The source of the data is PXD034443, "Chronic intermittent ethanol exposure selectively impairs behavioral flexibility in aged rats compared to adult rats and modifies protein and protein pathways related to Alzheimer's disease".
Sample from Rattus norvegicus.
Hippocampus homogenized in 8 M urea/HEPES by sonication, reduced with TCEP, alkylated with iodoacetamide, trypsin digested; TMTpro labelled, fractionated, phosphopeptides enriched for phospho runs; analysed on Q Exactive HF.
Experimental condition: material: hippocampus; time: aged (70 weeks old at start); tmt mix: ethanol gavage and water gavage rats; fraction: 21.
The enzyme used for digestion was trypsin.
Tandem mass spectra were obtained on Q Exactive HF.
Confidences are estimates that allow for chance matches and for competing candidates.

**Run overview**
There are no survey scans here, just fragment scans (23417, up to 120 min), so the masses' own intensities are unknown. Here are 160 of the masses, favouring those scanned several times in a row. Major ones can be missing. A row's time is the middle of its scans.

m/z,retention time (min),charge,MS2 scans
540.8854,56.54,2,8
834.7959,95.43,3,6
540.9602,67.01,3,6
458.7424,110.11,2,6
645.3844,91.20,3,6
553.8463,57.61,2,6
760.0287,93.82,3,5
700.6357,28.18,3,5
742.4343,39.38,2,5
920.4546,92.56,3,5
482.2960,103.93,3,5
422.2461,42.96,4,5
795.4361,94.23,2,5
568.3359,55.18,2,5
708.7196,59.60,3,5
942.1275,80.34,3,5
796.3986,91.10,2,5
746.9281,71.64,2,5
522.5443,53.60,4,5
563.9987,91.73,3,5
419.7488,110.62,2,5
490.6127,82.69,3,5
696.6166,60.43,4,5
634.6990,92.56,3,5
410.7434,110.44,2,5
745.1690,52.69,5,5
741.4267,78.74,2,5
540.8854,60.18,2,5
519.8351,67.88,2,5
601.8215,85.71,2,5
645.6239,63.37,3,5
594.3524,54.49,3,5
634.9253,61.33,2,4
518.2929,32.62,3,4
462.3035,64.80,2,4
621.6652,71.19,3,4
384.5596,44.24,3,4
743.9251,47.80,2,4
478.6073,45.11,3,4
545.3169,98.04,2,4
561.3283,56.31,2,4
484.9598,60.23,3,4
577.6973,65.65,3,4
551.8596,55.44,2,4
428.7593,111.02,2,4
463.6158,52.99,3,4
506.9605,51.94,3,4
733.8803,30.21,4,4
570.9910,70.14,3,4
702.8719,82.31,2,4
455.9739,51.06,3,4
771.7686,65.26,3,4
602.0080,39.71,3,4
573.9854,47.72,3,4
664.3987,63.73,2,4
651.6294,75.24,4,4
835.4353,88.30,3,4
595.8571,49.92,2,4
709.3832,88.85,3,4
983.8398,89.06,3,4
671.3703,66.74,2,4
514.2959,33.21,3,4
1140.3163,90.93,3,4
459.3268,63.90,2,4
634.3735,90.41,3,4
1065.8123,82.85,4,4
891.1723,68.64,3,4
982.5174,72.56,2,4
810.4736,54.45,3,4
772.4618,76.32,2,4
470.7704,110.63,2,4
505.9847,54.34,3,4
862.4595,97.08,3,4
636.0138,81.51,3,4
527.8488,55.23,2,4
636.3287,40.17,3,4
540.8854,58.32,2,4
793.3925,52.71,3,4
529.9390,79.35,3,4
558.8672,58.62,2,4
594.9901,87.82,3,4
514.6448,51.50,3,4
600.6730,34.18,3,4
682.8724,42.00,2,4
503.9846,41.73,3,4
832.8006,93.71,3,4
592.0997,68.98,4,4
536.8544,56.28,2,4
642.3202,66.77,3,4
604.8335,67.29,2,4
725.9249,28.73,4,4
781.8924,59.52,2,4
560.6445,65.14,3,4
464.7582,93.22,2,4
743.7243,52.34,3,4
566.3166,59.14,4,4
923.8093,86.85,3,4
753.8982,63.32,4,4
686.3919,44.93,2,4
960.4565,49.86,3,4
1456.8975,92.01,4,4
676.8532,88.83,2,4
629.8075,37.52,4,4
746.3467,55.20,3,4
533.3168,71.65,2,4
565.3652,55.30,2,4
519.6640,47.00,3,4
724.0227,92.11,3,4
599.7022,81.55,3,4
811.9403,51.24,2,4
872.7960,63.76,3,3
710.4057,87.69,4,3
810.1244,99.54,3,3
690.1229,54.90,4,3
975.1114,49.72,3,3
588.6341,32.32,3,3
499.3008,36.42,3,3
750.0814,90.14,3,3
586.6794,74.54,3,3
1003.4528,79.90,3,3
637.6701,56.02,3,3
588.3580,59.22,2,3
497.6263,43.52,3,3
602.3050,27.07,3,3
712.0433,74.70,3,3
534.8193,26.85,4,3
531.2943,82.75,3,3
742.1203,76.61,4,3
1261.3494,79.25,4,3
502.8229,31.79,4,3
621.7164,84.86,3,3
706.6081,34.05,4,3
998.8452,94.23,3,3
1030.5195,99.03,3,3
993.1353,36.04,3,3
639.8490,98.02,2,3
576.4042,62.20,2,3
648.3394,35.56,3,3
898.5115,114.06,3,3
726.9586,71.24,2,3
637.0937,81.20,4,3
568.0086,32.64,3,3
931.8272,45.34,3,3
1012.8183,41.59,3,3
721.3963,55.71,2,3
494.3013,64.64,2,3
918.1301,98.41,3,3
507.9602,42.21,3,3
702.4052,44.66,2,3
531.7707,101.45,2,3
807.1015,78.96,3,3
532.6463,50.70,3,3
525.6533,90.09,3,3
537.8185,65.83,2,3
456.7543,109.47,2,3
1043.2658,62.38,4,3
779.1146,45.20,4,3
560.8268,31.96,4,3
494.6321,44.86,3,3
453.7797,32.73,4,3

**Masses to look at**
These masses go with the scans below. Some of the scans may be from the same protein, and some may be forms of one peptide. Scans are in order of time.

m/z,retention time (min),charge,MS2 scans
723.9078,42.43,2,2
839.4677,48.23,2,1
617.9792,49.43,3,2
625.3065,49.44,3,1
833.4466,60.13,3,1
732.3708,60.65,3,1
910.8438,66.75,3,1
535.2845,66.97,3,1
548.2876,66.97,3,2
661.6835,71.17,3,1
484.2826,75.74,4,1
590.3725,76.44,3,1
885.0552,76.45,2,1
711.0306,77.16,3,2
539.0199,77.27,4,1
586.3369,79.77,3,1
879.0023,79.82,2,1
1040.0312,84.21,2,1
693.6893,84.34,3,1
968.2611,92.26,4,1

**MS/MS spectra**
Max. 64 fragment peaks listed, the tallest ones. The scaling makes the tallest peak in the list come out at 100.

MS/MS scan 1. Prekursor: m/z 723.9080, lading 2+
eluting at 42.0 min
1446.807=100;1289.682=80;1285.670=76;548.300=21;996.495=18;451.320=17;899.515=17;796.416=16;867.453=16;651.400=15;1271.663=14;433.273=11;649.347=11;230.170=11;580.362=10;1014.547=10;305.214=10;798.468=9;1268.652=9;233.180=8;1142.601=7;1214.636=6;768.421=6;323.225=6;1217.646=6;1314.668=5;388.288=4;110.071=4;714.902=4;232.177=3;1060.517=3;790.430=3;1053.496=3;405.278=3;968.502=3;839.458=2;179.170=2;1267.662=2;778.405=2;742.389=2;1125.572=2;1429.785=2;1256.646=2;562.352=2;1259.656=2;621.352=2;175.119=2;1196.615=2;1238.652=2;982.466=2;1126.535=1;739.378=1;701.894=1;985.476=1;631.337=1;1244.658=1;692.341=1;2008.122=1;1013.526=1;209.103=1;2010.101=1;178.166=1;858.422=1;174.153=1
Top candidate: [+304.2071]-QDTFAEK[+304.2071]
Assignment confidence: 0.99
Alternative assignments: n/a
Source protein: Vacuolar protein sorting 13 homolog A (Vps13a, A0A8I5ZVN0)
Peak assignments: 305.21 (whole tag), 405.28 (a1), 433.27 (b1), 451.32 (y1), 548.30 (b2), 562.35 (y2-H2O), 580.36 (y2), 621.35 (a3), 631.34 (b3-H2O), 649.35 (b3), 651.40 (y3), 714.90 (prec-H2O^2), 768.42 (a4), 778.41 (b4-H2O), 796.42 (b4), 798.47 (y4), 839.46 (a5), 867.45 (b5), 899.52 (y5), 968.50 (a6), 996.50 (b6), 1014.55 (y6), 1446.81 (prec)

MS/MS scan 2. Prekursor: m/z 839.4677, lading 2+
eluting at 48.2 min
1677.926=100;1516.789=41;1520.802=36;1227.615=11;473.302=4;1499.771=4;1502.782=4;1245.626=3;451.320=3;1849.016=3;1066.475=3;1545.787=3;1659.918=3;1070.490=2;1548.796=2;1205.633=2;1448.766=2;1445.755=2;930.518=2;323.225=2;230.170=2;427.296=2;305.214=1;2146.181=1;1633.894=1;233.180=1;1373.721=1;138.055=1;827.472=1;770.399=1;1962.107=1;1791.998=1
Top candidate: none found

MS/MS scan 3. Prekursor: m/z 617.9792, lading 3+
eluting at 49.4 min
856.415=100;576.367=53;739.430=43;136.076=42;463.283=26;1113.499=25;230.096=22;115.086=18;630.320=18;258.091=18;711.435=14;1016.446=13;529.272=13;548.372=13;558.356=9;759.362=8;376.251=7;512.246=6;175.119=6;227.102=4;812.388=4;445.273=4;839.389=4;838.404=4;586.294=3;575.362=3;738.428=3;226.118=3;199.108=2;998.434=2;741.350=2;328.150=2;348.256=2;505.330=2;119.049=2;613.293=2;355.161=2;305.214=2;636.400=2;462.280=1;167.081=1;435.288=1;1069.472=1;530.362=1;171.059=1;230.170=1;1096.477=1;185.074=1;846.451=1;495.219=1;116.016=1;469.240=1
Top candidate: [+304.2071]-ASLYPC[+57.0215]PETPQER
Assignment confidence: 0.99
Alternative assignments: n/a
Source protein: V-type proton ATPase 116 kDa subunit a 1 (Atp6v0a1, P25286)
Peak assignments: 136.08 (imm Y), 175.12 (y1), 199.11 (internal-TP), 226.12 (internal-PQ), 227.10 (internal-PE), 230.10 (internal-PC[+57.0215]-CO), 258.09 (internal-PC[+57.0215]), 305.21 (whole tag), 328.15 (internal-PET), 348.26 (a1), 355.16 (internal-PQE), 376.25 (b1), 435.29 (a2), 445.27 (b2-H2O), 463.28 (b2), 512.25 (y4-NH3), 529.27 (y4), 548.37 (a3), 558.36 (b3-H2O), 576.37 (b3), 613.29 (y5-NH3), 630.32 (y5), 711.44 (a4), 739.43 (b4), 741.35 (y6-H2O), 759.36 (y6), 838.40 (y7-H2O), 839.39 (y7-NH3), 856.42 (y7), 998.43 (y8-H2O), 1016.45 (y8), 1096.48 (y9-NH3), 1113.50 (y9)

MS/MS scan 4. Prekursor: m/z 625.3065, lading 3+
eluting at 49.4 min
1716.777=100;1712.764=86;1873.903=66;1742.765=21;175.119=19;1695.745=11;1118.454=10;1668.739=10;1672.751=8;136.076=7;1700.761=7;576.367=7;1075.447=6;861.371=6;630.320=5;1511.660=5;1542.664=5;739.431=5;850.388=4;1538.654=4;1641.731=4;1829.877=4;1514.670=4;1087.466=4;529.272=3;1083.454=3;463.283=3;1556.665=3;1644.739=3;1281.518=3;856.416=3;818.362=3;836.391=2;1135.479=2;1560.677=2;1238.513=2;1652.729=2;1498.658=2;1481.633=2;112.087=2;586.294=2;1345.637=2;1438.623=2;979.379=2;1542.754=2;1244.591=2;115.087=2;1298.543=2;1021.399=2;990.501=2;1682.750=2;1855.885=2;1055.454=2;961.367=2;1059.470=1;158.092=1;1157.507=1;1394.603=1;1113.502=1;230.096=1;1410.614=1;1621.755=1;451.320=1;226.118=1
Compared with scan 3, this peptide measures about 21.98 Da heavier. Recurring here: that scan's b2, b3, b4, y1, y4 and y5. Shifted by that mass: that scan's y9 to 1135.48.
Top candidate: [+304.2071]-ASLYPC[+57.0215]PETPQER, carrying a sodium ion in place of a proton (+21.982 Da) at an undetermined site
Assignment confidence: 0.90
Alternative assignments: n/a
Source protein: V-type proton ATPase 116 kDa subunit a 1 (Atp6v0a1, P25286)
Peak assignments: 112.09 (imm R-NH3), 136.08 (imm Y), 158.09 (y1-NH3), 175.12 (y1), 463.28 (b2), 529.27 (y4), 576.37 (b3), 630.32 (y5), 739.43 (b4), 861.37 (y7-NH3), 1021.40 (y8-NH3), 1118.45 (y9-NH3), 1135.48 (y9), 1244.59 (b8), 1281.52 (y10-NH3), 1298.54 (y10), 1345.64 (b9), 1394.60 (y11-NH3), 1481.63 (y12-NH3), 1498.66 (y12), 1873.90 (prec)

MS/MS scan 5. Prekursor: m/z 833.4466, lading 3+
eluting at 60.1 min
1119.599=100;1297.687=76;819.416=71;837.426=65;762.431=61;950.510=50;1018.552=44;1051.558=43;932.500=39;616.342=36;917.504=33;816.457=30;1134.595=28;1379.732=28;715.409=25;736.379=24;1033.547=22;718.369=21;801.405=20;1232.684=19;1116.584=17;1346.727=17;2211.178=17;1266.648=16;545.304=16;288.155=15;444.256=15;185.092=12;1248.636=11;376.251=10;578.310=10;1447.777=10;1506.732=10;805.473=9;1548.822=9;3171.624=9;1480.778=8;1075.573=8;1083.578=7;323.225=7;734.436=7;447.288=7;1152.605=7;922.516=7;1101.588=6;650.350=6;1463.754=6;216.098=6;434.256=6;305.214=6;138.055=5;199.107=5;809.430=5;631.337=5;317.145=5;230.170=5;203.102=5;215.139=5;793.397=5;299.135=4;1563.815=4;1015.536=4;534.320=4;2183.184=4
Top candidate: [+304.2071]-EGSASTITTNITTTTVATRPTA
Assignment confidence: 0.99
Alternative assignments: n/a
Source protein: IQ motif and SEC7 domain-containing protein 3 (Iqsec3, A6ILC8)
Peak assignments: 185.09 (internal-TT-H2O), 199.11 (internal-PT), 203.10 (internal-TT), 215.14 (internal-TI), 216.10 (internal-TN), 288.16 (y3), 299.14 (internal-TTN-H2O), 305.21 (whole tag), 317.15 (internal-TTN), 434.26 (b1), 444.26 (y4), 545.30 (y5), 578.31 (b3), 616.34 (y6), 631.34 (b4-H2O), 715.41 (y7), 718.37 (b5-H2O), 736.38 (b5), 809.43 (a6), 816.46 (y8), 819.42 (b6-H2O), 837.43 (b6), 917.50 (y9), 922.52 (a7), 932.50 (b7-H2O), 950.51 (b7), 1018.55 (y10), 1033.55 (b8-H2O), 1051.56 (b8), 1101.59 (y11-H2O), 1119.60 (y11), 1134.60 (b9-H2O), 1152.61 (b9), 1232.68 (y12), 1248.64 (b10-H2O), 1266.65 (b10), 1346.73 (y13), 1379.73 (b11), 1447.78 (y14), 1463.75 (b12-NH3), 1480.78 (b12), 1548.82 (y15), 1563.82 (b13-H2O), 2183.18 (a19), 2211.18 (b19)

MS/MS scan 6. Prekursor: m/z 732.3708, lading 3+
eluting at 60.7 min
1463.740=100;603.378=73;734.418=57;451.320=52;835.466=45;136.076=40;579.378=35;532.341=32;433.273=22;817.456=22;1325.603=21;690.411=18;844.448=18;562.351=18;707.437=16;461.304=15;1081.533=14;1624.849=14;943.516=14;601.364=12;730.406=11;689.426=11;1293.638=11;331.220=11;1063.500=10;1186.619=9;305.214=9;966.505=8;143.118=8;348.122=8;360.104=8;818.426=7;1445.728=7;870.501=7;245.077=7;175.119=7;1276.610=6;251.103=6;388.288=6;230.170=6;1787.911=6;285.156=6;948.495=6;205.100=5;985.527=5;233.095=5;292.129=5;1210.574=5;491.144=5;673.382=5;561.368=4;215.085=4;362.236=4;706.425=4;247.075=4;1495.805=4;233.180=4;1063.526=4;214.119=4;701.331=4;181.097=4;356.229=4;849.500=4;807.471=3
Top candidate: [+304.2071]-GVAAMTMDEDYQQK[+304.2071]
Assignment confidence: 0.99
Alternative assignments: n/a
Source protein: Vacuolar protein sorting 13 homolog A (Vps13a, A0A8I5ZVN0)
Peak assignments: 136.08 (imm Y), 205.10 (internal-MT-CO), 215.09 (internal-MT-H2O), 233.10 (internal-MT), 245.08 (internal-DE), 247.08 (internal-MD), 292.13 (internal-YQ), 305.21 (whole tag), 348.12 (internal-TMD), 360.10 (internal-DED), 362.24 (b1), 451.32 (y1), 461.30 (b2), 491.14 (internal-MDED), 532.34 (b3), 561.37 (y2-H2O), 562.35 (y2-NH3), 579.38 (y2), 603.38 (b4), 689.43 (y3-H2O), 690.41 (y3-NH3), 706.43 (a5), 707.44 (y3), 734.42 (b5), 807.47 (a6), 817.46 (b6-H2O), 835.47 (b6), 870.50 (y4), 948.50 (b7-H2O), 966.51 (b7), 985.53 (y5), 1063.53 (b8-H2O), 1081.53 (b8), 1210.57 (b9), 1325.60 (b10)

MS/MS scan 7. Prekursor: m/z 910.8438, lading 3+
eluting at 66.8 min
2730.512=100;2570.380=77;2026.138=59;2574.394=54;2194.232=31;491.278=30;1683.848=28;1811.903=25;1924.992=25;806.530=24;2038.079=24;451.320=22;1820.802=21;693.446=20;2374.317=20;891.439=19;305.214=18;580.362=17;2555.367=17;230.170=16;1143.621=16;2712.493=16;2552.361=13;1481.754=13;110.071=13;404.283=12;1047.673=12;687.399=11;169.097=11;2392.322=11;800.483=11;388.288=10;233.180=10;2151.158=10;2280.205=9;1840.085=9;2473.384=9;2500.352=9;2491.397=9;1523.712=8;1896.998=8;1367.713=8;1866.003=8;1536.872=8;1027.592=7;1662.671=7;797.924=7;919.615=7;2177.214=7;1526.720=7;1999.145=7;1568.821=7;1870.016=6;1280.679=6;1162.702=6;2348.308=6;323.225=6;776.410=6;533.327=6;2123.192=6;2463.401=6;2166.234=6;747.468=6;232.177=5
Top candidate: [+304.2071]-VENEDMNK[+304.2071]DQILLEK[+304.2071]
Assignment confidence: 0.99
Alternative assignments: n/a
Source protein: Septin-2 (Septin2, Q91Y81)
Peak assignments: 305.21 (whole tag), 404.28 (b1), 451.32 (y1), 533.33 (b2), 580.36 (y2), 693.45 (y3), 776.41 (b4), 806.53 (y4), 891.44 (b5), 919.62 (y5), 1047.67 (y6), 1162.70 (y7), 1568.82 (b8), 1683.85 (b9), 1811.90 (b10), 1840.09 (y10), 1897.00 (a11), 1924.99 (b11), 2038.08 (b12), 2151.16 (b13), 2280.21 (b14), 2730.51 (prec)

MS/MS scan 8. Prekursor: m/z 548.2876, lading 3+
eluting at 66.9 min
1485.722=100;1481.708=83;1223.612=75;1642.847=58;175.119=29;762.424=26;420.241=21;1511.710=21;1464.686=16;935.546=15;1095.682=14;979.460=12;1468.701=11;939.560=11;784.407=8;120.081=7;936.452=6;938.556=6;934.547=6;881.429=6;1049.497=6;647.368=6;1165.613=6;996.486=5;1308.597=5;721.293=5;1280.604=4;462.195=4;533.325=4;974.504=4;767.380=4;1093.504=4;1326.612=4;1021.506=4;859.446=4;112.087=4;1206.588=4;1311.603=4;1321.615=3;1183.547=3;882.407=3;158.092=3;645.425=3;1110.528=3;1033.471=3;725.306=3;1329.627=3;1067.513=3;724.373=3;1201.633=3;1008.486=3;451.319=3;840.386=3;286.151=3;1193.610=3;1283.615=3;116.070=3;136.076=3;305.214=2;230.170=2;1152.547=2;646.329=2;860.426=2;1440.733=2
Top candidate: [+304.2071]-DLNPDVNVFQR with a sodium ion in place of a proton (+21.982 Da); the site is not settled
Assignment confidence: 0.90
Alternative assignments: n/a
Source protein: V-type proton ATPase 116 kDa subunit a 1 (Atp6v0a1, P25286)
Peak assignments: 112.09 (imm R-NH3), 120.08 (imm F), 158.09 (y1-NH3), 175.12 (y1), 286.15 (y2-NH3), 305.21 (whole tag), 420.24 (b1), 462.20 (internal-LNPD[+21.9819]), 533.33 (b2), 646.33 (y5-NH3), 647.37 (b3), 762.42 (y6), 881.43 (b5), 882.41 (y7-NH3), 979.46 (y8-NH3), 996.49 (y8), 1093.50 (y9-NH3), 1110.53 (y9), 1165.61 (a8), 1193.61 (b8), 1206.59 (y10-NH3), 1223.61 (y10), 1642.85 (prec)

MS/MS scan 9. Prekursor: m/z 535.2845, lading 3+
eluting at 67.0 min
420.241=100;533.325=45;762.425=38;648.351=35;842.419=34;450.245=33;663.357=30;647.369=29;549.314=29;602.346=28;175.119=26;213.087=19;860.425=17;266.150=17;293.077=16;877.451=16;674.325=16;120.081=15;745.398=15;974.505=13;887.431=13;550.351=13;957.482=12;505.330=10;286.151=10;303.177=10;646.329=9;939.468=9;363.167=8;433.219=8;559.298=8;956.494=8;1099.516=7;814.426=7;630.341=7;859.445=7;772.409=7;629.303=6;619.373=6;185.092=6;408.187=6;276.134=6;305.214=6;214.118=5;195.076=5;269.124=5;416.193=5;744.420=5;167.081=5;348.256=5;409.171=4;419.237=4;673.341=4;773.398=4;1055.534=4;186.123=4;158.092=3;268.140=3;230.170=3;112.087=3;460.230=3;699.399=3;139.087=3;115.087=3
Top candidate: unassigned

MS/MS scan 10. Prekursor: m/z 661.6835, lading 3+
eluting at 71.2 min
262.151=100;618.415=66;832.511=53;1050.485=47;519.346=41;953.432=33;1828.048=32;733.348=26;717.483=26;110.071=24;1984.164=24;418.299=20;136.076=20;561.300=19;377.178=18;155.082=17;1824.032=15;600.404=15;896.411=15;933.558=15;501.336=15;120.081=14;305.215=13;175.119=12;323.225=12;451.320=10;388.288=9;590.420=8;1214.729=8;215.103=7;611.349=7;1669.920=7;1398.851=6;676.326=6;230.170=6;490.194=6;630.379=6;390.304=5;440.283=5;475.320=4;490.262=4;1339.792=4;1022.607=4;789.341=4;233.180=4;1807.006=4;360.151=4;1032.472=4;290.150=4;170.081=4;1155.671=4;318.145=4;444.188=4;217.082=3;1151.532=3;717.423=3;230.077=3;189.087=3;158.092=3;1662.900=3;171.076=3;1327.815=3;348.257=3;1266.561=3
Top candidate: [+304.2071]-LTVVDTPGYGDAIN[+0.9840]SR
Assignment confidence: 0.99
Alternative assignments: n/a
Source protein: Septin-2 (Septin2, Q91Y81)
Peak assignments: 136.08 (imm Y), 155.08 (internal-PG), 158.09 (y1-NH3), 175.12 (y1), 189.09 (internal-DT-CO), 215.10 (internal-VD), 217.08 (internal-DT), 262.15 (y2), 305.22 (whole tag), 318.15 (internal-PGY), 360.15 (y3-NH3), 377.18 (y3), 390.30 (a1), 418.30 (b1), 490.19 (internal-PGYGD), 490.26 (y4), 501.34 (b2-H2O), 519.35 (b2), 561.30 (y5), 590.42 (a3), 600.40 (b3-H2O), 618.42 (b3), 676.33 (y6), 717.48 (b4), 733.35 (y7), 832.51 (b5), 896.41 (y8), 933.56 (b6), 953.43 (y9), 1032.47 (y10-H2O), 1050.49 (y10), 1151.53 (y11), 1266.56 (y12)

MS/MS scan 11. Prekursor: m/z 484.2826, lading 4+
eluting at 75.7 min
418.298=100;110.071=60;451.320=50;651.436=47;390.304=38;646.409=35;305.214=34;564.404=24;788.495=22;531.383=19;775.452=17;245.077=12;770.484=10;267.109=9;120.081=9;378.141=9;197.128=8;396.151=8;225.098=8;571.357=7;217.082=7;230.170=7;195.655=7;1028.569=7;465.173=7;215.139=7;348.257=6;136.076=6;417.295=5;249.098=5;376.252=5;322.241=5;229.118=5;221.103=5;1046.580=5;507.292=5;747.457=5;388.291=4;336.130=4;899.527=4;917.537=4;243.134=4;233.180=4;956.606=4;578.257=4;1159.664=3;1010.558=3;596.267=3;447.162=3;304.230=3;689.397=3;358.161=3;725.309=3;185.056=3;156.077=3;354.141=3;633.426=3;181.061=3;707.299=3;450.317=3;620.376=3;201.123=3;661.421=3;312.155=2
Top candidate: [+304.2071]-ILDEIEEHSIK[+304.2071]
Assignment confidence: 0.99
Alternative assignments: n/a
Source protein: Septin-2 (Septin2, Q91Y81)
Peak assignments: 110.07 (imm H), 201.12 (internal-SI), 215.14 (internal-EI-CO), 217.08 (internal-DE-CO), 225.10 (internal-HS), 229.12 (internal-LD), 243.13 (internal-EI), 245.08 (internal-DE), 249.10 (internal-EH-H2O), 267.11 (internal-EH), 305.21 (whole tag), 336.13 (internal-EHS-H2O), 354.14 (internal-EHS), 358.16 (internal-LDE), 378.14 (internal-EEH-H2O), 390.30 (a1), 396.15 (internal-EEH), 418.30 (b1), 451.32 (y1), 531.38 (b2), 564.40 (y2), 633.43 (y3-H2O), 646.41 (b3), 651.44 (y3), 747.46 (a4), 770.48 (y4-H2O), 775.45 (b4), 788.50 (y4), 899.53 (y5-H2O), 917.54 (y5), 1028.57 (y6-H2O), 1046.58 (y6), 1159.66 (y7)

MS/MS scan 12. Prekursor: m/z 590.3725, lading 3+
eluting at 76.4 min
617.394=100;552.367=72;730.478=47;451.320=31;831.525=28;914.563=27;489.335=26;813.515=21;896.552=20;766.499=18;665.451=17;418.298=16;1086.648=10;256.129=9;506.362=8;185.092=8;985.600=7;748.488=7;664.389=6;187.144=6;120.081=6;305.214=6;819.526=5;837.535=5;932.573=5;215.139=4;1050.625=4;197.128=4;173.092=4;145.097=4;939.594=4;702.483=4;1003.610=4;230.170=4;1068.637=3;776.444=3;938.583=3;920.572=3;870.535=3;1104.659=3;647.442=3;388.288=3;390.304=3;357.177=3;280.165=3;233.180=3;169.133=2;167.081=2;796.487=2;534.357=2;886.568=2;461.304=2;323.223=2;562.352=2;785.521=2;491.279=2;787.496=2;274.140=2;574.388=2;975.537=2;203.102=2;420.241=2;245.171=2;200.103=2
Top candidate: [+304.2071]-LAQLTTATLTK[+304.2071]
Assignment confidence: 0.99
Alternative assignments: n/a
Source protein: Vacuolar protein sorting 13 homolog A (Vps13a, A0A8I5ZVN0)
Peak assignments: 145.10 (internal-TA-CO), 173.09 (internal-TA), 185.09 (internal-TT-H2O), 187.14 (internal-LT-CO), 197.13 (internal-LT-H2O), 200.10 (internal-AQ), 203.10 (internal-TT), 215.14 (internal-LT), 256.13 (internal-TTA-H2O), 274.14 (internal-TTA), 305.21 (whole tag), 390.30 (a1), 418.30 (b1), 451.32 (y1), 489.34 (b2), 534.36 (y2-H2O), 552.37 (y2), 617.39 (b3), 647.44 (y3-H2O), 665.45 (y3), 702.48 (a4), 730.48 (b4), 748.49 (y4-H2O), 766.50 (y4), 813.52 (b5-H2O), 819.53 (y5-H2O), 831.53 (b5), 837.54 (y5), 914.56 (b6-H2O), 920.57 (y6-H2O), 932.57 (b6), 938.58 (y6), 939.59 (y6 iso1), 985.60 (b7-H2O), 1003.61 (b7), 1086.65 (b8-H2O), 1104.66 (b8)

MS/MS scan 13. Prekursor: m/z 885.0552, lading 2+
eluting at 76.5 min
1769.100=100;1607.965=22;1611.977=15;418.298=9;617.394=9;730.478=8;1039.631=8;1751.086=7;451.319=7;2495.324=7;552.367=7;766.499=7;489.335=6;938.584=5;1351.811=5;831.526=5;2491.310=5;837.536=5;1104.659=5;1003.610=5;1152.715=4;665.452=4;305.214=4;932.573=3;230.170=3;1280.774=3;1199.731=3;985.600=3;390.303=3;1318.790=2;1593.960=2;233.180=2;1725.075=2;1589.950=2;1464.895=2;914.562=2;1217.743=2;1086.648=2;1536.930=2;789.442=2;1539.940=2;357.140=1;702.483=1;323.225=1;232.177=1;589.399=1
Same neutral mass as scan 12, at another charge and at about the same time. Recurring here: scan 12's b7, b8, y1, y2, y3, y4, y5 and y6.
Top candidate: [+304.2071]-LAQLTTATLTK[+304.2071]
Assignment confidence: 0.99
Alternative assignments: n/a
Source protein: Vacuolar protein sorting 13 homolog A (Vps13a, A0A8I5ZVN0)
Peak assignments: 305.21 (whole tag), 390.30 (a1), 418.30 (b1), 451.32 (y1), 489.34 (b2), 552.37 (y2), 589.40 (a3), 617.39 (b3), 665.45 (y3), 702.48 (a4), 730.48 (b4), 766.50 (y4), 831.53 (b5), 837.54 (y5), 914.56 (b6-H2O), 932.57 (b6), 938.58 (y6), 985.60 (b7-H2O), 1003.61 (b7), 1039.63 (y7), 1086.65 (b8-H2O), 1104.66 (b8), 1152.72 (y8), 1199.73 (b9-H2O), 1217.74 (b9), 1280.77 (y9), 1318.79 (b10), 1351.81 (y10), 1769.10 (prec)

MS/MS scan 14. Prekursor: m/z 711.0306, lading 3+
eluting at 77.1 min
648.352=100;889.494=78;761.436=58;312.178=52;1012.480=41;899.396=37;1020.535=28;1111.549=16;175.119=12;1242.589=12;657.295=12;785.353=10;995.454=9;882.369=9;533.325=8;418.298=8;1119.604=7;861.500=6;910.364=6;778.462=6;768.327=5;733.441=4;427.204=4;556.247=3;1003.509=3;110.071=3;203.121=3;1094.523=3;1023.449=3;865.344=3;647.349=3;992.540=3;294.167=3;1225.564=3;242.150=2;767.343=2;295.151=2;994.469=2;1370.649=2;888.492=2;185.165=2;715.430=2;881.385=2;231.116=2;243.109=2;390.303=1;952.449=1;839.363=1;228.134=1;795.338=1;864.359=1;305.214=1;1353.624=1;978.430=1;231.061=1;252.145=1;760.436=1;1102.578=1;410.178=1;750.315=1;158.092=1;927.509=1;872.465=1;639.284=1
Top candidate: [+304.2071]-IDDLQMVLNQTEDHR
Assignment confidence: 0.99
Alternative assignments: n/a
Source protein: V-type proton ATPase 116 kDa subunit a 1 (Atp6v0a1, P25286)
Peak assignments: 110.07 (imm H), 158.09 (y1-NH3), 175.12 (y1), 203.12 (internal-MV-CO), 228.13 (internal-LN), 231.06 (internal-DD), 231.12 (internal-MV), 242.15 (internal-LQ), 243.11 (internal-NQ), 294.17 (y2-H2O), 295.15 (y2-NH3), 305.21 (whole tag), 312.18 (y2), 390.30 (a1), 410.18 (y3-NH3), 418.30 (b1), 427.20 (y3), 533.33 (b2), 556.25 (y4), 639.28 (y5-H2O), 648.35 (b3), 657.30 (y5), 733.44 (a4), 761.44 (b4), 767.34 (y6-H2O), 768.33 (y6-NH3), 785.35 (y6), 861.50 (a5), 872.47 (b5-NH3), 881.39 (y7-H2O), 882.37 (y7-NH3), 889.49 (b5), 899.40 (y7), 992.54 (a6), 994.47 (y8-H2O), 995.45 (y8-NH3), 1003.51 (b6-NH3), 1012.48 (y8), 1020.54 (b6), 1094.52 (y9-NH3), 1102.58 (b7-NH3), 1111.55 (y9), 1119.60 (b7), 1225.56 (y10-NH3), 1242.59 (y10), 1353.62 (y11-NH3), 1370.65 (y11)

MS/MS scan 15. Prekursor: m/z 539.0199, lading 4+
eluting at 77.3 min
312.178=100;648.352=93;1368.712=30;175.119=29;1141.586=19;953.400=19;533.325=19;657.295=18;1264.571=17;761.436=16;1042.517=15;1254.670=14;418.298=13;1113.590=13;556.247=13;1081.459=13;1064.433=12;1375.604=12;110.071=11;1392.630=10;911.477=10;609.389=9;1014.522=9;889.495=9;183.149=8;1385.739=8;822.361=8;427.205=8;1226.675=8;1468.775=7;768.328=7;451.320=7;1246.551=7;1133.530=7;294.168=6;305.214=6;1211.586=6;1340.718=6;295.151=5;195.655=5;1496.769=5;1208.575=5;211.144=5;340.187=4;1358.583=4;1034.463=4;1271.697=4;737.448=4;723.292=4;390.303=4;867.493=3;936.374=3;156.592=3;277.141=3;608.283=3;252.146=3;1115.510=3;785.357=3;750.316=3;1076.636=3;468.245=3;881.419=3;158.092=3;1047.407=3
Top candidate: no confident match

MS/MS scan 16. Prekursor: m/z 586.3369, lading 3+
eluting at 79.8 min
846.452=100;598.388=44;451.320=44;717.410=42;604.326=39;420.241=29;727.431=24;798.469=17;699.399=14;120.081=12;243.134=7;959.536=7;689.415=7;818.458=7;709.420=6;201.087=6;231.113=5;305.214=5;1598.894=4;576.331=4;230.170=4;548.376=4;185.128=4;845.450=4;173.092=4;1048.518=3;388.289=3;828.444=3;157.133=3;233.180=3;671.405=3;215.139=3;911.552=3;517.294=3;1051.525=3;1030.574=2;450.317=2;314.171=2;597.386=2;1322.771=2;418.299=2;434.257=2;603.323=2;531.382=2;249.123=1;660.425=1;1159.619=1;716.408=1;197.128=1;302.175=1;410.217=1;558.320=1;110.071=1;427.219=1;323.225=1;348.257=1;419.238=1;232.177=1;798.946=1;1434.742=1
Top candidate: [+304.2071]-DPSLELAEFK[+304.2071]
Assignment confidence: 0.99
Alternative assignments: n/a
Source protein: Vacuolar protein sorting 13 homolog A (Vps13a, A0A8I5ZVN0)
Peak assignments: 120.08 (imm F), 157.13 (internal-LA-CO), 173.09 (internal-AE-CO), 185.13 (internal-LA), 201.09 (internal-AE), 215.14 (internal-LE-CO), 243.13 (internal-LE), 305.21 (whole tag), 314.17 (internal-ELA), 420.24 (b1), 427.22 (internal-PSLE), 451.32 (y1), 517.29 (b2), 576.33 (a3), 598.39 (y2), 604.33 (b3), 689.42 (a4), 699.40 (b4-H2O), 709.42 (y3-H2O), 717.41 (b4), 727.43 (y3), 798.47 (y4), 818.46 (a5), 828.44 (b5-H2O), 846.45 (b5), 911.55 (y5), 959.54 (b6), 1030.57 (b7), 1159.62 (b8)

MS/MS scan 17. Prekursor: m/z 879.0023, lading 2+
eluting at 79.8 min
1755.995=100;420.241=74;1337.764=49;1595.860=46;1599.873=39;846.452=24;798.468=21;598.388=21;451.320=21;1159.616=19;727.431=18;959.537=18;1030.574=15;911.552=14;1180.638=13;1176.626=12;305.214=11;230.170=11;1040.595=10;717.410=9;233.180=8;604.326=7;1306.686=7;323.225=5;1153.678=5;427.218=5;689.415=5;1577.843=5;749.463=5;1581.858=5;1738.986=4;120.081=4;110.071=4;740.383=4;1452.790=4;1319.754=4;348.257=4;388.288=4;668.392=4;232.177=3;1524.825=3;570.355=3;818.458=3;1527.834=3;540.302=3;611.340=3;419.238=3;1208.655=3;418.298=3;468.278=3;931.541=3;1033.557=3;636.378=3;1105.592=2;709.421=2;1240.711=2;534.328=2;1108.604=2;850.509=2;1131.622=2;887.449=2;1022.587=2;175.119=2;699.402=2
The same neutral mass as scan 16, in a different charge state and at about the same time. Recurring here: scan 16's b6, b7, b8, y1, y2, y3, y4 and y5.
Top candidate: [+304.2071]-DPSLELAEFK[+304.2071]
Assignment confidence: 0.99
Alternative assignments: n/a
Source protein: Vacuolar protein sorting 13 homolog A (Vps13a, A0A8I5ZVN0)
Peak assignments: 120.08 (imm F), 305.21 (whole tag), 420.24 (b1), 427.22 (internal-PSLE), 451.32 (y1), 540.30 (internal-PSLEL), 598.39 (y2), 604.33 (b3), 611.34 (internal-PSLELA), 689.42 (a4), 699.40 (b4-H2O), 709.42 (y3-H2O), 717.41 (b4), 727.43 (y3), 798.47 (y4), 818.46 (a5), 846.45 (b5), 911.55 (y5), 931.54 (a6), 959.54 (b6), 1022.59 (y6-H2O), 1030.57 (b7), 1040.60 (y6), 1131.62 (a8), 1153.68 (y7), 1159.62 (b8), 1240.71 (y8), 1306.69 (b9), 1319.75 (y9-H2O), 1337.76 (y9)

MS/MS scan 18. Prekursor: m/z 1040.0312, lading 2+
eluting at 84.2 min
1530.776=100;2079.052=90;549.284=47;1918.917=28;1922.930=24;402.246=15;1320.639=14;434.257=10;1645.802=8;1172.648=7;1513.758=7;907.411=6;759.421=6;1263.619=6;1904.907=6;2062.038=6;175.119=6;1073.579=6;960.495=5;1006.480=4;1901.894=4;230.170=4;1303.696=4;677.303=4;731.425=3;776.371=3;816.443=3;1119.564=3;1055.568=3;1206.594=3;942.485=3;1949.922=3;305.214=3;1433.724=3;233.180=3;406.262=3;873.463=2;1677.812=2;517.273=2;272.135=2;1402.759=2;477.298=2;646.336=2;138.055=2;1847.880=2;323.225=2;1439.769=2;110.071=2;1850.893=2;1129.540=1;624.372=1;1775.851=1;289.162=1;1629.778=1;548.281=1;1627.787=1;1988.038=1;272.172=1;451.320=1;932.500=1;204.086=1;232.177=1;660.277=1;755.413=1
Top candidate: [+304.2071]-EDPLGGSLVMVC[+57.0215]DINR
Assignment confidence: 0.99
Alternative assignments: n/a
Source protein: 2-methoxy-6-polyprenyl-1,4-benzoquinol methylase, mitochondrial (Coq5, Q4G064)
Peak assignments: 175.12 (y1), 272.14 (y2-NH3), 289.16 (y2), 305.21 (whole tag), 402.25 (y3), 406.26 (a1), 434.26 (b1), 517.27 (y4), 549.28 (b2), 646.34 (b3), 660.28 (y5-NH3), 677.30 (y5), 731.43 (a4), 759.42 (b4), 776.37 (y6), 816.44 (b5), 873.46 (b6), 907.41 (y7), 932.50 (a7), 942.49 (b7-H2O), 960.50 (b7), 1006.48 (y8), 1055.57 (b8-H2O), 1073.58 (b8), 1119.56 (y9), 1172.65 (b9), 1206.59 (y10), 1263.62 (y11), 1303.70 (b10), 1320.64 (y12), 1402.76 (b11), 1433.72 (y13), 1513.76 (y14-NH3), 1530.78 (y14), 1627.79 (y15-H2O), 1645.80 (y15), 1677.81 (b13), 2079.05 (prec)

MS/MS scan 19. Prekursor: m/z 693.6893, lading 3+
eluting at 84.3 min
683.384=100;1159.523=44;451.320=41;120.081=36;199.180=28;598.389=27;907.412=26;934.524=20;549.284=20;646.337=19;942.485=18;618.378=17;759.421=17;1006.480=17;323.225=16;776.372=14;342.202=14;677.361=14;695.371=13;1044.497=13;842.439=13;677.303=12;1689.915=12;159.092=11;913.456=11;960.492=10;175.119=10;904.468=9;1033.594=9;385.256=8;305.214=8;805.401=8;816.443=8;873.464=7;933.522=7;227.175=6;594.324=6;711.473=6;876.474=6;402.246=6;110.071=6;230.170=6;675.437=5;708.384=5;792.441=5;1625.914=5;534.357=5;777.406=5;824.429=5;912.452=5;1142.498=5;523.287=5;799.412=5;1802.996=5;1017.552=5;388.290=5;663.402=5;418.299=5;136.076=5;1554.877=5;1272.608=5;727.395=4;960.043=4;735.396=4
Same neutral mass as scan 18, in a different charge state and at about the same time. Recurring here: that scan's b6, b7, y1, y3, y5, y6, y7 and y8.
Top candidate: [+304.2071]-EDPLGGSLVMVC[+57.0215]DINR
Assignment confidence: 0.99
Alternative assignments: n/a
Source protein: 2-methoxy-6-polyprenyl-1,4-benzoquinol methylase, mitochondrial (Coq5, Q4G064)
Peak assignments: 175.12 (y1), 305.21 (whole tag), 402.25 (y3), 549.28 (b2), 646.34 (b3), 677.30 (y5), 759.42 (b4), 776.37 (y6), 816.44 (b5), 873.46 (b6), 907.41 (y7), 942.49 (b7-H2O), 960.49 (b7), 1006.48 (y8)

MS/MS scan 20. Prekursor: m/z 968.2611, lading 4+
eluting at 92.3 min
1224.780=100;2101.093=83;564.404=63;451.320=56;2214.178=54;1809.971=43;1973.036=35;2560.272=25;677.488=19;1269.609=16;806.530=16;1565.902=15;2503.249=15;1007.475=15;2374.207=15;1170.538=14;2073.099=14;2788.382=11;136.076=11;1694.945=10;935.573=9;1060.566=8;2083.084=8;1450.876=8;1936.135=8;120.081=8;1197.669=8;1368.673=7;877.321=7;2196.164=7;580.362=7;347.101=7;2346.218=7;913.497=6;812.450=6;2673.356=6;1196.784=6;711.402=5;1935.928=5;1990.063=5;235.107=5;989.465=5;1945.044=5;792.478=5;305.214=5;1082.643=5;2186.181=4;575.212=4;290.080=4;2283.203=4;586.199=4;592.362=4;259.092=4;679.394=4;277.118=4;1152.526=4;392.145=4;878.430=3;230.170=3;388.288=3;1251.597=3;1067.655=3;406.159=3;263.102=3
Top candidate: [+304.2071]-SSLSLK[+304.2071]PEDEDYQLC[+57.0215]EGIDFEEIIK[+304.2071]
Assignment confidence: 0.99
Alternative assignments: n/a
Source protein: Vacuolar protein sorting 13 homolog A (Vps13a, A0A8I5ZVN0)
Peak assignments: 120.08 (imm F), 136.08 (imm Y), 235.11 (internal-DF-CO), 259.09 (internal-EE), 263.10 (internal-DF), 277.12 (internal-FE), 290.08 (internal-C[+57.0215]E), 305.21 (whole tag), 347.10 (internal-C[+57.0215]EG), 392.15 (internal-DFE), 406.16 (internal-FEE), 451.32 (y1), 564.40 (y2), 586.20 (internal-PEDED), 592.36 (b3), 677.49 (y3), 679.39 (b4), 792.48 (b5), 806.53 (y4), 935.57 (y5), 1082.64 (y6), 1196.78 (a6), 1197.67 (y7), 1224.78 (b6), 1450.88 (b8), 1565.90 (b9), 1694.95 (b10), 1809.97 (b11), 1945.04 (a12), 1973.04 (b12), 2073.10 (a13), 2083.08 (b13-H2O), 2101.09 (b13), 2186.18 (a14), 2196.16 (b14-H2O), 2214.18 (b14), 2346.22 (a15), 2374.21 (b15), 2503.25 (b16), 2560.27 (b17), 2673.36 (b18), 2788.38 (b19)

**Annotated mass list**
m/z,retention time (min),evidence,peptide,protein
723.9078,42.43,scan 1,[+304.2071]-QDTFAEK[+304.2071],Vps13a
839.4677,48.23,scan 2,no label,-
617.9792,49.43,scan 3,[+304.2071]-ASLYPC[+57.0215]PETPQER,Atp6v0a1
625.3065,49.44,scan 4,[+304.2071]-ASLYPC[+57.0215]PETPQER with a sodium ion in place of a proton (+21.982 Da) (unlocalised),Atp6v0a1
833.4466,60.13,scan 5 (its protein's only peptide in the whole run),[+304.2071]-EGSASTITTNITTTTVATRPTA,Iqsec3 (rests on one peptide)
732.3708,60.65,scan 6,[+304.2071]-GVAAMTMDEDYQQK[+304.2071],Vps13a
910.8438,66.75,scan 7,[+304.2071]-VENEDMNK[+304.2071]DQILLEK[+304.2071],Septin2
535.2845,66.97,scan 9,no label,-
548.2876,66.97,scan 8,"[+304.2071]-DLNPDVNVFQR, carrying a sodium ion in place of a proton (+21.982 Da) at an undetermined site",Atp6v0a1
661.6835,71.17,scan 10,[+304.2071]-LTVVDTPGYGDAIN[+0.9840]SR,Septin2
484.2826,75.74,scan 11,[+304.2071]-ILDEIEEHSIK[+304.2071],Septin2
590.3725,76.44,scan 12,[+304.2071]-LAQLTTATLTK[+304.2071],Vps13a
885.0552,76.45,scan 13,[+304.2071]-LAQLTTATLTK[+304.2071],Vps13a
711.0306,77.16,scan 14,[+304.2071]-IDDLQMVLNQTEDHR,Atp6v0a1
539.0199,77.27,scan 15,no label,-
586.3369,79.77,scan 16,[+304.2071]-DPSLELAEFK[+304.2071],Vps13a
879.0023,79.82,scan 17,[+304.2071]-DPSLELAEFK[+304.2071],Vps13a
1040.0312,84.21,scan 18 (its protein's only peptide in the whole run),[+304.2071]-EDPLGGSLVMVC[+57.0215]DINR,Coq5 (rests on one peptide)
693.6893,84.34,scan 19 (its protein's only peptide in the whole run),[+304.2071]-EDPLGGSLVMVC[+57.0215]DINR,Coq5 (rests on one peptide)
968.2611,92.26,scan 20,[+304.2071]-SSLSLK[+304.2071]PEDEDYQLC[+57.0215]EGIDFEEIIK[+304.2071],Vps13a

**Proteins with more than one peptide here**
- Scans 1, 6, 12, 13, 16, 17 and 20: 5 peptides of Vacuolar protein sorting 13 homolog A (Vps13a, A0A8I5ZVN0). These scans cover residues 136-142, 611-621, 1416-1425, 2026-2050 and 3270-3283 of its 3456 residues.
- Scans 3, 4, 8 and 14: 3 peptides of V-type proton ATPase 116 kDa subunit a 1 (Atp6v0a1, P25286). These scans cover residues 39-49, 242-254 and 265-279 of its 838 residues.
- Scans 7, 10 and 11: 3 peptides of Septin-2 (Septin2, Q91Y81). These scans cover residues 97-112, 199-209 and 311-325 of its 361 residues.